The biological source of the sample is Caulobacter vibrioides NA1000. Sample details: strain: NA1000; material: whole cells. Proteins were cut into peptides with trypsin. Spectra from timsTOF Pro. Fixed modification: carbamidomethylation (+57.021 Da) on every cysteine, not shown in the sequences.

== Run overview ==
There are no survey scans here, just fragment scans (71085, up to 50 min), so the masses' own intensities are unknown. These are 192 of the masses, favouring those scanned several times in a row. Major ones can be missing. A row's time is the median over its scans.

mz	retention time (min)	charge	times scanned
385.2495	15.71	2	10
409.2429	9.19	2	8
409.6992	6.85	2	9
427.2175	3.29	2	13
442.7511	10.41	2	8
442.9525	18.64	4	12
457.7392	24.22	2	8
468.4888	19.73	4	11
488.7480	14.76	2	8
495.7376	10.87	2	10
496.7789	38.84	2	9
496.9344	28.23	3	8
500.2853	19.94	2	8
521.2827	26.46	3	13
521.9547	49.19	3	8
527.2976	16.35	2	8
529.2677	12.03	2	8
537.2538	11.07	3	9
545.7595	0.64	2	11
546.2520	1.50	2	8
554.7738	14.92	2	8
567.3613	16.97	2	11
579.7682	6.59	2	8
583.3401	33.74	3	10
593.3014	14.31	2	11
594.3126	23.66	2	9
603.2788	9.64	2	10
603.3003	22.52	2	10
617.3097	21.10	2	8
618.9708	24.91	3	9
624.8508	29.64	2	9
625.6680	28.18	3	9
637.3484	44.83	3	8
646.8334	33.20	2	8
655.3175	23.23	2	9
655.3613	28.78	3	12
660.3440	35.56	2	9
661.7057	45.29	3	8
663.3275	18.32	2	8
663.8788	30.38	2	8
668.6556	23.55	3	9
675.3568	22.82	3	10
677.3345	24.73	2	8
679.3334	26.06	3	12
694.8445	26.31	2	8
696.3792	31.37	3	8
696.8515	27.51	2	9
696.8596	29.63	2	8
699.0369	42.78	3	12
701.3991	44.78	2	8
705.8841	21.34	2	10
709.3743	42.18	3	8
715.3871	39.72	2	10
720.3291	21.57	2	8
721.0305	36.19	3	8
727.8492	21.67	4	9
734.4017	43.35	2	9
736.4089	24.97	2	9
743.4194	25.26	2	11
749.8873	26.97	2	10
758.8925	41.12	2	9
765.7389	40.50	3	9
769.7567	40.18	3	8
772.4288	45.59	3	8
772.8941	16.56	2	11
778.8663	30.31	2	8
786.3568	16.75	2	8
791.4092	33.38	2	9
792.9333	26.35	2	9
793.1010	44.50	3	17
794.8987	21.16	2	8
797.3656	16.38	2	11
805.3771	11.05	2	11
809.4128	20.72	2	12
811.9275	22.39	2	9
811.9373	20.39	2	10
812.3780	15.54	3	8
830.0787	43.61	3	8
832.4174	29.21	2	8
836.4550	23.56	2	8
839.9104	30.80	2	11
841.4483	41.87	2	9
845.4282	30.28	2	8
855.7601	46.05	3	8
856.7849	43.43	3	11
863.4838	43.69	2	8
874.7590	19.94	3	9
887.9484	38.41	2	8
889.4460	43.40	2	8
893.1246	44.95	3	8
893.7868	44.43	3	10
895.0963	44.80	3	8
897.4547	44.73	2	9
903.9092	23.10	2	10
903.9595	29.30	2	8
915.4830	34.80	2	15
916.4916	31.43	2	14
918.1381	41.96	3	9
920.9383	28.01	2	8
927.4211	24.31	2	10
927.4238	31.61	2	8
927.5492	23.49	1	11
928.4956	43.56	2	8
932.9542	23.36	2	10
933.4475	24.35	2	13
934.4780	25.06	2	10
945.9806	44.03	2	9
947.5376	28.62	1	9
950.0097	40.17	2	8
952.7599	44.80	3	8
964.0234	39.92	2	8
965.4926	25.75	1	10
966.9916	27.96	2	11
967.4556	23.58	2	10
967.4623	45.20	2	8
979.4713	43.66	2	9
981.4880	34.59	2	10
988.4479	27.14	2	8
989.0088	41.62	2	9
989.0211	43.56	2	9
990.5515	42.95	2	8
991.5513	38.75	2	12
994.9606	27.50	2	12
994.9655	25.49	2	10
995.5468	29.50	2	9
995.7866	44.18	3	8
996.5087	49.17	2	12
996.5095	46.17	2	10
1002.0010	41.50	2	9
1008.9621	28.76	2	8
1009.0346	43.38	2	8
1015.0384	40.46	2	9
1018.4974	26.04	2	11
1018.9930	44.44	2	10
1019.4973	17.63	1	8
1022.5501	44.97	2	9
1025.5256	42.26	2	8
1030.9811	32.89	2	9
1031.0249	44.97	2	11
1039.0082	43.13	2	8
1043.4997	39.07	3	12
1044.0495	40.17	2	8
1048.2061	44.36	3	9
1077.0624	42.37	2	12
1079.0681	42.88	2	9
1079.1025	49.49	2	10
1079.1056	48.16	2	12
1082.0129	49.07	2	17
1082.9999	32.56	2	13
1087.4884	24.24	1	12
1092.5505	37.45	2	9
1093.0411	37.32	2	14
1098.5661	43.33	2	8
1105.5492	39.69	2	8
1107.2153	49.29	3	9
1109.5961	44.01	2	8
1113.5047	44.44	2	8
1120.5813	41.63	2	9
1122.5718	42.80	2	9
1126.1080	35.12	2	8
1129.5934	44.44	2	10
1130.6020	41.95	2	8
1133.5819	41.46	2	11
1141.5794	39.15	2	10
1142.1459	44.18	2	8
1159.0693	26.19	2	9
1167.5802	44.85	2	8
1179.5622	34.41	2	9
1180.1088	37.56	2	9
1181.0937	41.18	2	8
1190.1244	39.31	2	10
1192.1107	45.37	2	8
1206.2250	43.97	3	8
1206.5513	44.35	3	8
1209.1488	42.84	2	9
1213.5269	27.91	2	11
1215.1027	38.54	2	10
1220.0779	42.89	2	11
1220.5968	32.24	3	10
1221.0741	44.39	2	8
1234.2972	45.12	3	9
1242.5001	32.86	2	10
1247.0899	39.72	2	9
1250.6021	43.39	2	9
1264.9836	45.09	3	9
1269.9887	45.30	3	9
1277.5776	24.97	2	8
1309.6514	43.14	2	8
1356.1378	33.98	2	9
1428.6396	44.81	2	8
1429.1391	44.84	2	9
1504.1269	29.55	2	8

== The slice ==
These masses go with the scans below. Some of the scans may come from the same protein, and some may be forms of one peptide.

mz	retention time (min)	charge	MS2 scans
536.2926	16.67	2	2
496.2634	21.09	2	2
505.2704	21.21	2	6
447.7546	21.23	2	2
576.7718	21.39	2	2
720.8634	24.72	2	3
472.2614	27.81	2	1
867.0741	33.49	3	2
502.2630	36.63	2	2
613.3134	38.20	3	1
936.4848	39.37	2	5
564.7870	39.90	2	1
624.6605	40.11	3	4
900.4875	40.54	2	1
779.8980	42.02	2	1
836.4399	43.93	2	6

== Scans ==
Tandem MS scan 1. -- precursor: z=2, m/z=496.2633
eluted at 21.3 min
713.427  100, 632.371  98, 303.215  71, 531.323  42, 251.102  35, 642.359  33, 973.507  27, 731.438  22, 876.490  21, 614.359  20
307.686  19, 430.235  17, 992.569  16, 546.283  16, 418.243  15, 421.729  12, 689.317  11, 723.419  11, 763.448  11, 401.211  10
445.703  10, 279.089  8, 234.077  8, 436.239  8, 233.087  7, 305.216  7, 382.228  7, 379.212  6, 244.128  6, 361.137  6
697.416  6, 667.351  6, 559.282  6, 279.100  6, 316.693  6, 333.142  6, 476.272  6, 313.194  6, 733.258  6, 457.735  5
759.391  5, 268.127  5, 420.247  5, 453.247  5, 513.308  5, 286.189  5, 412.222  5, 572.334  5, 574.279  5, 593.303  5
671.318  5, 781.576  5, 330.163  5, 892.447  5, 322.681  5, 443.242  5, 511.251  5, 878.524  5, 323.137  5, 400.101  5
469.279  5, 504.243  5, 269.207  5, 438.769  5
Peak annotations: none
Sequences that fit: unassigned

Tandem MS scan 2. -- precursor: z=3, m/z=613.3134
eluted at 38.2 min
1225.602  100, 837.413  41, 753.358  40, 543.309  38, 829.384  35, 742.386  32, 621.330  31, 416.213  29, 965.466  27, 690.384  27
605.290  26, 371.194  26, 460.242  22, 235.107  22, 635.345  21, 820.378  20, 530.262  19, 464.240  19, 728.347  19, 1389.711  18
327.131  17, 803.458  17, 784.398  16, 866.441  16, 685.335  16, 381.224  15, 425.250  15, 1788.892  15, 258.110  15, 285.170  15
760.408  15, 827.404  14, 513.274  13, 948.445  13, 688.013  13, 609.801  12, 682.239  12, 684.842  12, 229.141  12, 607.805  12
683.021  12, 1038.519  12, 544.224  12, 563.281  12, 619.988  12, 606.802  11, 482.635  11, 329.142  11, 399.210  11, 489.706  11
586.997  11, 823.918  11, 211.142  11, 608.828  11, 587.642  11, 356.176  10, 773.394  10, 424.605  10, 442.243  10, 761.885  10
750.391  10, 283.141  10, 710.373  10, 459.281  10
Peak annotations: 753.36 y5 | 371.19 b4 | 866.44 y6 | 827.40 y15++ | 684.84 y12++ | 1038.52 y8 | 563.28 y9++ | 606.80 y10++
Sequences that fit: {"IADAVGVSSTALYMHFR": "fairly high"}

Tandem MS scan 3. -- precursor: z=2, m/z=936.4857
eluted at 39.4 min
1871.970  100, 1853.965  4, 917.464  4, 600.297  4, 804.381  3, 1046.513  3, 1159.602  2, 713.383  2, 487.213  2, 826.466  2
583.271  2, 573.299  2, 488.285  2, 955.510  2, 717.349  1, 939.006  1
Peak annotations: 1871.97 precursor | 917.46 y8 | 600.30 b5 | 804.38 y7 | 1046.51 y9 | 1159.60 y10 | 713.38 b6 | 487.21 b4 | 826.47 b7 | 583.27 b5-NH3 | 488.29 y4 | 955.51 b8 | 717.35 y6
Sequences that fit: {"DKDQILLEISNDAIER": "high"}

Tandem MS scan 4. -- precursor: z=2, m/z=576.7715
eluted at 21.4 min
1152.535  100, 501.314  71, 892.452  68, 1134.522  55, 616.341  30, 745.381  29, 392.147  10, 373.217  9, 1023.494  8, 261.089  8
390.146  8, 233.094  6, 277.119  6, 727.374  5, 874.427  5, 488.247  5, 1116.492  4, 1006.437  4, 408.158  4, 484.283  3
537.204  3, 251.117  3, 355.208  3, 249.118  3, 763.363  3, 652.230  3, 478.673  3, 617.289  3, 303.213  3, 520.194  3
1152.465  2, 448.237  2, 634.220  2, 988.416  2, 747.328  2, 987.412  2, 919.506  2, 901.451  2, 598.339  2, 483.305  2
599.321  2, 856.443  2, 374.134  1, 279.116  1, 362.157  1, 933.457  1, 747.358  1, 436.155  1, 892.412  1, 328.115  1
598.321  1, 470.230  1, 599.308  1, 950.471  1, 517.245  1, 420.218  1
Peak annotations: 1152.54 precursor | 501.31 y4 | 892.45 y7 | 616.34 y5 | 745.38 y6 | 392.15 FED internal | 1023.49 y8 | 261.09 b2 | 390.15 b3-H2O | 233.09 a2 | 277.12 FE internal | 727.37 y6-H2O | 1006.44 b8 | 408.16 b3 | 484.28 y4-NH3 | 537.20 b4 | 355.21 PTR internal | 652.23 b5 | 303.21 y2 | 634.22 b5-H2O | 988.42 b8-H2O | 483.31 y4-H2O | 599.32 y5-NH3 | 374.13 FED-H2O internal | 279.12 MF internal
Sequences that fit: {"EMFEDPTRK": "high"}

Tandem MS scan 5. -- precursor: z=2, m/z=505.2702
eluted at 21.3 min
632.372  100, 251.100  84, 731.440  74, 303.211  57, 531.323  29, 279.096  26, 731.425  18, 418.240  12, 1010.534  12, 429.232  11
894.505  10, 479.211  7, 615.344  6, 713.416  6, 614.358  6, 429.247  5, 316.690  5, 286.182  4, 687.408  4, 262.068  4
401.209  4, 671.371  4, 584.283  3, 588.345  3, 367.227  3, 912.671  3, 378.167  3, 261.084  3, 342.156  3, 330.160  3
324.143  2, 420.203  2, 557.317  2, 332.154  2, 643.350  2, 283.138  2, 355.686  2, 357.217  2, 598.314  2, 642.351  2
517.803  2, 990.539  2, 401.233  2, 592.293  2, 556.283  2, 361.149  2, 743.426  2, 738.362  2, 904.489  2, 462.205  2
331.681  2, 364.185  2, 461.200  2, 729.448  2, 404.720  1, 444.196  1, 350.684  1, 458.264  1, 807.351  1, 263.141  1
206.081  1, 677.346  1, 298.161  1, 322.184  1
Peak annotations: 632.37 y5 | 251.10 a2 | 731.44 y6 | 303.21 y2 | 531.32 y4 | 279.10 b2 | 418.24 y3 | 429.23 VTLD internal | 894.51 y7 | 479.21 b4 | 615.34 y5-NH3 | 614.36 y5-H2O | 316.69 y5++ | 286.18 y2-NH3 | 401.21 y3-NH3 | 378.17 b3 | 261.08 b2-H2O | 357.22 y6-H2O++ | 592.29 b5 | 364.19 YVT internal | 461.20 b4-H2O
Sequences that fit: {"DYVTLDKR": "high"}

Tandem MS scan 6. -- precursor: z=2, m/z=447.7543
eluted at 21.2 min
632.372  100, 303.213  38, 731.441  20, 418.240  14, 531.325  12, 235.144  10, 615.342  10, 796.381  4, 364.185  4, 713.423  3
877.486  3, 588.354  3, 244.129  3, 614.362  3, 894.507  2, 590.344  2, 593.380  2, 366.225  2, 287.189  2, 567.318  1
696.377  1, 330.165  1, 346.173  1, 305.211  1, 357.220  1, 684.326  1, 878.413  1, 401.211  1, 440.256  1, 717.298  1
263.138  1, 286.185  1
Against scan 5, the neutral mass is about 115.03 Da lighter. Shared peaks include that scan's y2, y3, y4, y5 and y6. Shifted by that mass: that scan's b3 to 263.14 (b2 here), b4 to 364.19 (b3 here).
Peak annotations: 632.37 y5 | 303.21 y2 | 731.44 y6 | 418.24 y3 | 531.33 y4 | 235.14 a2 | 615.34 y5-NH3 | 364.19 b3 | 713.42 y6-H2O | 244.13 DK internal | 614.36 y5-H2O | 894.51 precursor | 366.23 y6++ | 330.17 TLD internal | 346.17 b3-H2O | 357.22 y6-H2O++ | 401.21 y3-NH3 | 263.14 b2 | 286.19 y2-NH3
Sequences that fit: {"YVTLDKR": "high"}

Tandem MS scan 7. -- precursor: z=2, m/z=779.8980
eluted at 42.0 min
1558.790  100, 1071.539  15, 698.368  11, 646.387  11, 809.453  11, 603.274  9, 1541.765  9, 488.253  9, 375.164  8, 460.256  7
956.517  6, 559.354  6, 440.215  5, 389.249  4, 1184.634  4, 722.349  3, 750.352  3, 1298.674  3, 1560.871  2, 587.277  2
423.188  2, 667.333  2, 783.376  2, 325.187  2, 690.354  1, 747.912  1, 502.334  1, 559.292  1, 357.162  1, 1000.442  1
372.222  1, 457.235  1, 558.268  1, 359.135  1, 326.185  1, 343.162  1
Peak annotations: 1558.79 precursor | 1071.54 y9 | 698.37 y12++ | 646.39 y6 | 809.45 y7 | 603.27 b5 | 488.25 b4 | 375.16 b3 | 460.26 a4 | 956.52 y8 | 559.35 y5 | 440.22 PNID internal | 389.25 y3 | 1184.63 y10 | 722.35 a6 | 750.35 b6 | 1298.67 y11 | 587.28 PNIDF internal | 325.19 PNI internal | 502.33 y4 | 357.16 b3-H2O | 1000.44 b8 | 372.22 y3-NH3 | 343.16 NID internal
Sequences that fit: {"YPNIDFYSGITLR": "high"}

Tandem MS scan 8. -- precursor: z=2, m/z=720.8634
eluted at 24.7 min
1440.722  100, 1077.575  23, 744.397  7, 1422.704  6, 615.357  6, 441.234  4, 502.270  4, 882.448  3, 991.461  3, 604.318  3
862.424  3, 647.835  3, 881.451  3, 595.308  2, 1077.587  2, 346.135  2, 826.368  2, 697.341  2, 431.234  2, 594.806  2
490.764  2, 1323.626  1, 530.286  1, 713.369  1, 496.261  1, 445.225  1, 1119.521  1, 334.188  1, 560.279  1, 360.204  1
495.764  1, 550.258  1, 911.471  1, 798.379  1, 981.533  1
Peak annotations: 1440.72 precursor | 1077.58 y10 | 744.40 y7 | 615.36 y6 | 441.23 y8++ | 502.27 y5 | 881.45 y8 | 595.31 y11-NH3++ | 346.14 b3-H2O | 826.37 b7 | 431.23 y4 | 594.81 y11-H2O++ | 490.76 y9++ | 530.29 y10-H2O++ | 334.19 PVH internal | 360.20 y3 | 798.38 a7
Sequences that fit: {"FSEPVHEIAAQGR": "high"}

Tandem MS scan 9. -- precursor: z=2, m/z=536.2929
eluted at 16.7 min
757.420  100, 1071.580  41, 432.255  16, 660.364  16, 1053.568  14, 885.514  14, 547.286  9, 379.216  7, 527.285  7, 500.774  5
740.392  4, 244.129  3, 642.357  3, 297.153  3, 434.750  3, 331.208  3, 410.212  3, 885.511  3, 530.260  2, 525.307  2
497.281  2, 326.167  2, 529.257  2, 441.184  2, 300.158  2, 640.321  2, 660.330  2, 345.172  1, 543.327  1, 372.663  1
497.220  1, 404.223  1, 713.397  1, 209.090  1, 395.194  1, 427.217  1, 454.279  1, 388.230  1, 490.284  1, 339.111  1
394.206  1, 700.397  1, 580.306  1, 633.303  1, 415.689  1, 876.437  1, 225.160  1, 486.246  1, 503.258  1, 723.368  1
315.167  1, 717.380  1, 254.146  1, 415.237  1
Peak annotations: 757.42 y7 | 1071.58 precursor | 432.26 y4 | 660.36 y6 | 885.51 y8 | 547.29 y5 | 379.22 y7++ | 527.29 precursor-H2O++ | 500.77 y9++ | 740.39 y7-NH3 | 244.13 DK internal | 642.36 y6-H2O | 297.15 b3-H2O | 434.75 y8-NH3++ | 331.21 y3 | 530.26 y5-NH3 | 525.31 b5 | 640.32 b6 | 395.19 b4-NH3 | 427.22 PLDT internal | 394.21 b4-H2O | 723.37 b7-H2O | 315.17 b3 | 254.15 b5-H2O++ | 415.24 y4-NH3
Sequences that fit: {"ADKPLDTGVR": "high"}

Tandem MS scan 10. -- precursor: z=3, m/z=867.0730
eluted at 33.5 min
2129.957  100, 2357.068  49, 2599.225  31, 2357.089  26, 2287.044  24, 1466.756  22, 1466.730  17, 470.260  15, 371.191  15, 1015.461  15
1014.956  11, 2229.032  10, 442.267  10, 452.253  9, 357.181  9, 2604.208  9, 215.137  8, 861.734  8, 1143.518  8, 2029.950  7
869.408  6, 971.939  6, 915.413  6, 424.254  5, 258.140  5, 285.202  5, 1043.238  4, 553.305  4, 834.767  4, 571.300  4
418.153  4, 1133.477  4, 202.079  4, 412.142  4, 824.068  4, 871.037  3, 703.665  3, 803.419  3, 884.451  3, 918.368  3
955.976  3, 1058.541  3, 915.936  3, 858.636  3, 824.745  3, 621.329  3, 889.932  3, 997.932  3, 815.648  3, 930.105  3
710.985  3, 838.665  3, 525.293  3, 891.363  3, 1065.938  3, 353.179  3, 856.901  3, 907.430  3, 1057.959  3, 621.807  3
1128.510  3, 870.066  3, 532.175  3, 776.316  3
Peak annotations: 2129.96 y19 | 2357.09 y22 | 1466.73 y13 | 470.26 b5 | 371.19 b4 | 1015.46 y18++ M+1 | 1014.96 y18++ | 2229.03 y20 | 442.27 a5 | 452.25 b5-H2O | 215.14 a2 | 1143.52 y21++ | 869.41 b9-H2O | 553.31 b6-H2O | 571.30 b6 | 1133.48 b11 | 621.33 y11++ | 353.18 b4-H2O | 856.90 y15++
Sequences that fit: {"EIAGVTSNDMDPQPTGRPGEWDVK": "fairly high"}

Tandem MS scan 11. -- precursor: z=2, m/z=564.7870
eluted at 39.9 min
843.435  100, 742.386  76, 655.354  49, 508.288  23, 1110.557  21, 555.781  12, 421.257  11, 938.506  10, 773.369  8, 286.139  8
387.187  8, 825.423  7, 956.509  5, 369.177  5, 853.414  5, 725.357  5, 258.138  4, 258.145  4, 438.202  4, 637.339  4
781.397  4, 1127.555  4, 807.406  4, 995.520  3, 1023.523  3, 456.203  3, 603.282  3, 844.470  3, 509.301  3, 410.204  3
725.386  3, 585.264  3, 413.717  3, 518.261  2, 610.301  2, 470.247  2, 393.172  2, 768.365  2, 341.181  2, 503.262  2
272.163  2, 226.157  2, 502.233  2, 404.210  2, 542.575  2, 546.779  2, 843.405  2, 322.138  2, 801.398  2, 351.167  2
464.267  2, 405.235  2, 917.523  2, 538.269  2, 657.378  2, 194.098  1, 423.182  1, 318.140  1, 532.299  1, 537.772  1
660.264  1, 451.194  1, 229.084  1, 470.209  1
Peak annotations: 843.44 y7 | 742.39 y6 | 655.35 y5 | 508.29 y4 | 555.78 precursor-H2O++ | 421.26 y3 | 938.51 y8-H2O | 286.14 b3 | 387.19 b4 | 825.42 y7-H2O | 956.51 y8 | 369.18 b4-H2O | 725.36 y6-NH3 | 258.15 a3 | 637.34 y5-H2O | 995.52 y9-H2O | 456.20 b5-H2O | 603.28 b6-H2O | 470.25 y8-NH3++ | 322.14 SFS internal
Sequences that fit: {"DGLTSFSFVR": "high"}

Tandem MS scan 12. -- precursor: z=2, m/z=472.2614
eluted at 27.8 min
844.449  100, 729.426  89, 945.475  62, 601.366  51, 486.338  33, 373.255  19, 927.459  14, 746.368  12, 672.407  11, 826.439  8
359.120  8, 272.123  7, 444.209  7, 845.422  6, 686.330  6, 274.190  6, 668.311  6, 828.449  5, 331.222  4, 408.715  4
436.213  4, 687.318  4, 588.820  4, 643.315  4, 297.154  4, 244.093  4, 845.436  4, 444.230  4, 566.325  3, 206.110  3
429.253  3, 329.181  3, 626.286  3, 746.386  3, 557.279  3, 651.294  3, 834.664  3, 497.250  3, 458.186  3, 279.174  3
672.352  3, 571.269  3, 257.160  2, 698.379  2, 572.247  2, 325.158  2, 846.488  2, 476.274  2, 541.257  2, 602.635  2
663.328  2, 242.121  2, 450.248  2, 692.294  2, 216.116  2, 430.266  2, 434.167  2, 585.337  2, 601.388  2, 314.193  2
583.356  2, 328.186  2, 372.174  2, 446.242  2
Peak annotations: 844.45 y8 | 729.43 y7 | 601.37 y5 | 486.34 y4 | 373.26 y3 | 672.41 y6 | 826.44 y8-H2O | 359.12 DGAD internal | 272.12 b3 | 274.19 y2 | 244.09 DGA internal | 458.19 b5 | 571.27 b6 | 257.16 y2-NH3 | 583.36 y5-H2O | 328.19 DLV internal
Sequences that fit: {"VDGADLVVR": "high"}

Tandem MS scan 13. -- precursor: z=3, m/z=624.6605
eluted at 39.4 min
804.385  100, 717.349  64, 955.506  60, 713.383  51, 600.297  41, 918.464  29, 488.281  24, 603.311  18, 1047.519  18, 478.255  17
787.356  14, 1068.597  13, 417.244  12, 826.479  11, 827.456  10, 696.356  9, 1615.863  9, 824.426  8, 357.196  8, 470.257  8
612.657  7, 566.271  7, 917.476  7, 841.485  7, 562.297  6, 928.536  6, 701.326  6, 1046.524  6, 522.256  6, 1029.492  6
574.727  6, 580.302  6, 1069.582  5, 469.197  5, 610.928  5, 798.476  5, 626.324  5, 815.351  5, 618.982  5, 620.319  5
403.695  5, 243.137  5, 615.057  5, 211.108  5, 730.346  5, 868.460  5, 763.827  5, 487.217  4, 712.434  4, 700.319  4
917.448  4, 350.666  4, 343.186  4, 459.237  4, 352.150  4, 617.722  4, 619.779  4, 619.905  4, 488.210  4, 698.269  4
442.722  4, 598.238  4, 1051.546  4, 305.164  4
The same neutral mass as scan 3, in a different charge state and at about the same time. The peaks in common include that scan's b6, b7, b8, y4, y6, y7, y8 and y9.
Peak annotations: 804.39 y7 | 717.35 y6 | 955.51 b8 | 713.38 b6 | 600.30 b5 | 488.28 y4 | 603.31 y5 | 478.26 b8++ | 787.36 y7-NH3 | 1068.60 b9 | 417.24 y3 | 826.48 b7 | 696.36 b6-NH3 | 357.20 b6++ | 917.48 y8 | 1046.52 y9 | 1029.49 y9-NH3 | 580.30 y10++ | 469.20 b4-H2O | 798.48 a7 | 626.32 b11-H2O++ | 618.98 precursor-NH3+++ | 487.22 b4 | 700.32 y6-NH3 | 350.67 y6-NH3++ | 459.24 y8++ | 1051.55 b9-NH3
Sequences that fit: {"DKDQILLEISNDAIER": "high"}

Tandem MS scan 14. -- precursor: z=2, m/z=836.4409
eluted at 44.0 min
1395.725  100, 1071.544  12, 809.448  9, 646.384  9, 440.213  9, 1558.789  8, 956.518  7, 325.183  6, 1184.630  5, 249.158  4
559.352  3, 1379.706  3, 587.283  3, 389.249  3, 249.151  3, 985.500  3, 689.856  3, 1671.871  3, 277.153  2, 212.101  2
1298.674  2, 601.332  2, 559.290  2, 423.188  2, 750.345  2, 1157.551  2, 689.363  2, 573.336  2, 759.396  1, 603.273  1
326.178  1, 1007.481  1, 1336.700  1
Compared with scan 7, this peptide measures about 113.09 Da heavier. The peaks in common include scan 7's y3, y5, y6, y7, y8, y9, y10 and y11. Shifted by that mass: that scan's b4 to 601.33 (b5 here).
Peak annotations: 1395.73 y12 | 1071.54 y9 | 809.45 y7 | 646.38 y6 | 440.21 PNID internal | 1558.79 y13 | 956.52 y8 | 1184.63 y10 | 249.16 a2 | 559.35 y5 | 587.28 PNIDF internal | 389.25 y3 | 689.86 y12-NH3++ | 1671.87 precursor | 277.15 b2 | 212.10 PN internal | 1298.67 y11 | 601.33 b5 | 750.35 PNIDFY internal | 689.36 y12-H2O++ | 573.34 a5
Sequences that fit: {"LYPNIDFYSGITLR": "high"}

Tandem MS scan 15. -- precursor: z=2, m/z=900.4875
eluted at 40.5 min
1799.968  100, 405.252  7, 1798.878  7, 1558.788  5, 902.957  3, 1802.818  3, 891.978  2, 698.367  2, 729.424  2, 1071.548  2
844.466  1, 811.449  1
Relative to scan 14, the neutral mass is about 128.09 Da heavier. Recurring here: that scan's y9 and y13. Shifted by that mass: that scan's b2 to 405.25 (b3 here), b5 to 729.42 (b6 here).
Peak annotations: 1799.97 precursor | 405.25 b3 | 1558.79 y13 | 891.98 precursor-NH3++ | 698.37 y12++ | 729.42 b6 | 1071.55 y9 | 844.47 b7
Sequences that fit: {"KLYPNIDFYSGITLR": "fairly high"}

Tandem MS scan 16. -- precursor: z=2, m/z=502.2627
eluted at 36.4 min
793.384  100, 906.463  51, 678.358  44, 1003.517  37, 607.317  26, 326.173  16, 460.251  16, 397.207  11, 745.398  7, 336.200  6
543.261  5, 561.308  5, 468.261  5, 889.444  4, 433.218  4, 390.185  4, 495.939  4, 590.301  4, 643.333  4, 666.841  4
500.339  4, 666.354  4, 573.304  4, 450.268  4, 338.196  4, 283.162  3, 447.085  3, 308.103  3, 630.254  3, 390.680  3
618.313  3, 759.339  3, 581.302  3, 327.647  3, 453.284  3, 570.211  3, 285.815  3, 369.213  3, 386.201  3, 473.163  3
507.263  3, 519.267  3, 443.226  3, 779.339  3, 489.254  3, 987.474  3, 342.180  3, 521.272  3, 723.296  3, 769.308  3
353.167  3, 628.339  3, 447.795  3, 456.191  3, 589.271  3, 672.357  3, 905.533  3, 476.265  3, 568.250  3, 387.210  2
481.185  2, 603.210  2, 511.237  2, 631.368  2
Peak annotations: 793.38 y7 | 906.46 y8 | 678.36 y6 | 1003.52 precursor | 607.32 y5 | 326.17 b3 | 460.25 y4 | 397.21 b4 | 889.44 y8-NH3 | 590.30 y5-NH3 | 369.21 a4 | 386.20 y3-NH3 | 443.23 y4-NH3
Sequences that fit: {"PLDAFGVER": "high"}

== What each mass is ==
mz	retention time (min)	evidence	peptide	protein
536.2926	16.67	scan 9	ADKPLDTGVR	DUF2842 domain-containing protein (A0A0H3C9C9)
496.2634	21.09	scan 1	unlabelled	-
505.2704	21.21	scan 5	DYVTLDKR	Citrate synthase (A0A0H3C985)
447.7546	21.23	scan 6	YVTLDKR	Citrate synthase (A0A0H3C985)
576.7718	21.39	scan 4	EMFEDPTRK	Citrate synthase (A0A0H3C985)
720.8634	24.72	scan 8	FSEPVHEIAAQGR	TetR-family transcriptional regulator (A0A0H3C8Z6)
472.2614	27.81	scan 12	VDGADLVVR	Lipoprotein (A0A0H3C9H7)
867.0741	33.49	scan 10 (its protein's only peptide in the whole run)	EIAGVTSNDMDPQPTGRPGEWDVK	Lipoprotein (A0A0H3CD14) (rests on one peptide)
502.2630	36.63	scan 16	PLDAFGVER	Lipoprotein (A0A0H3C9H7)
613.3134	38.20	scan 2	IADAVGVSSTALYMHFR	TetR-family transcriptional regulator (A0A0H3C8Z6)
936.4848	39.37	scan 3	DKDQILLEISNDAIER	TetR-family transcriptional regulator (A0A0H3C8Z6)
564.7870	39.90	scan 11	DGLTSFSFVR	Lipoprotein (A0A0H3C9H7)
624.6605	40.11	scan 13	DKDQILLEISNDAIER	TetR-family transcriptional regulator (A0A0H3C8Z6)
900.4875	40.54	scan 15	KLYPNIDFYSGITLR	Citrate synthase (A0A0H3C985)
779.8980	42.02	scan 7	YPNIDFYSGITLR	Citrate synthase (A0A0H3C985)
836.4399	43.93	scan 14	LYPNIDFYSGITLR	Citrate synthase (A0A0H3C985)

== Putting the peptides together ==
- Scans 2, 3, 8 and 13: 3 peptides of TetR-family transcriptional regulator (CCNA_01248, A0A0H3C8Z6). These scans cover residues 47-79 and 146-158 of its 211 residues.
- Scans 4, 5, 6, 7, 14 and 15: 6 peptides of Citrate synthase (CCNA_01983, A0A0H3C985). These scans cover residues 355-369, 396-404 and 419-426 of its 426 residues.
- Scans 11, 12 and 16: 3 peptides of Lipoprotein (CCNA_02597, A0A0H3C9H7). These scans cover residues 49-57, 77-86 and 105-113 of its 126 residues.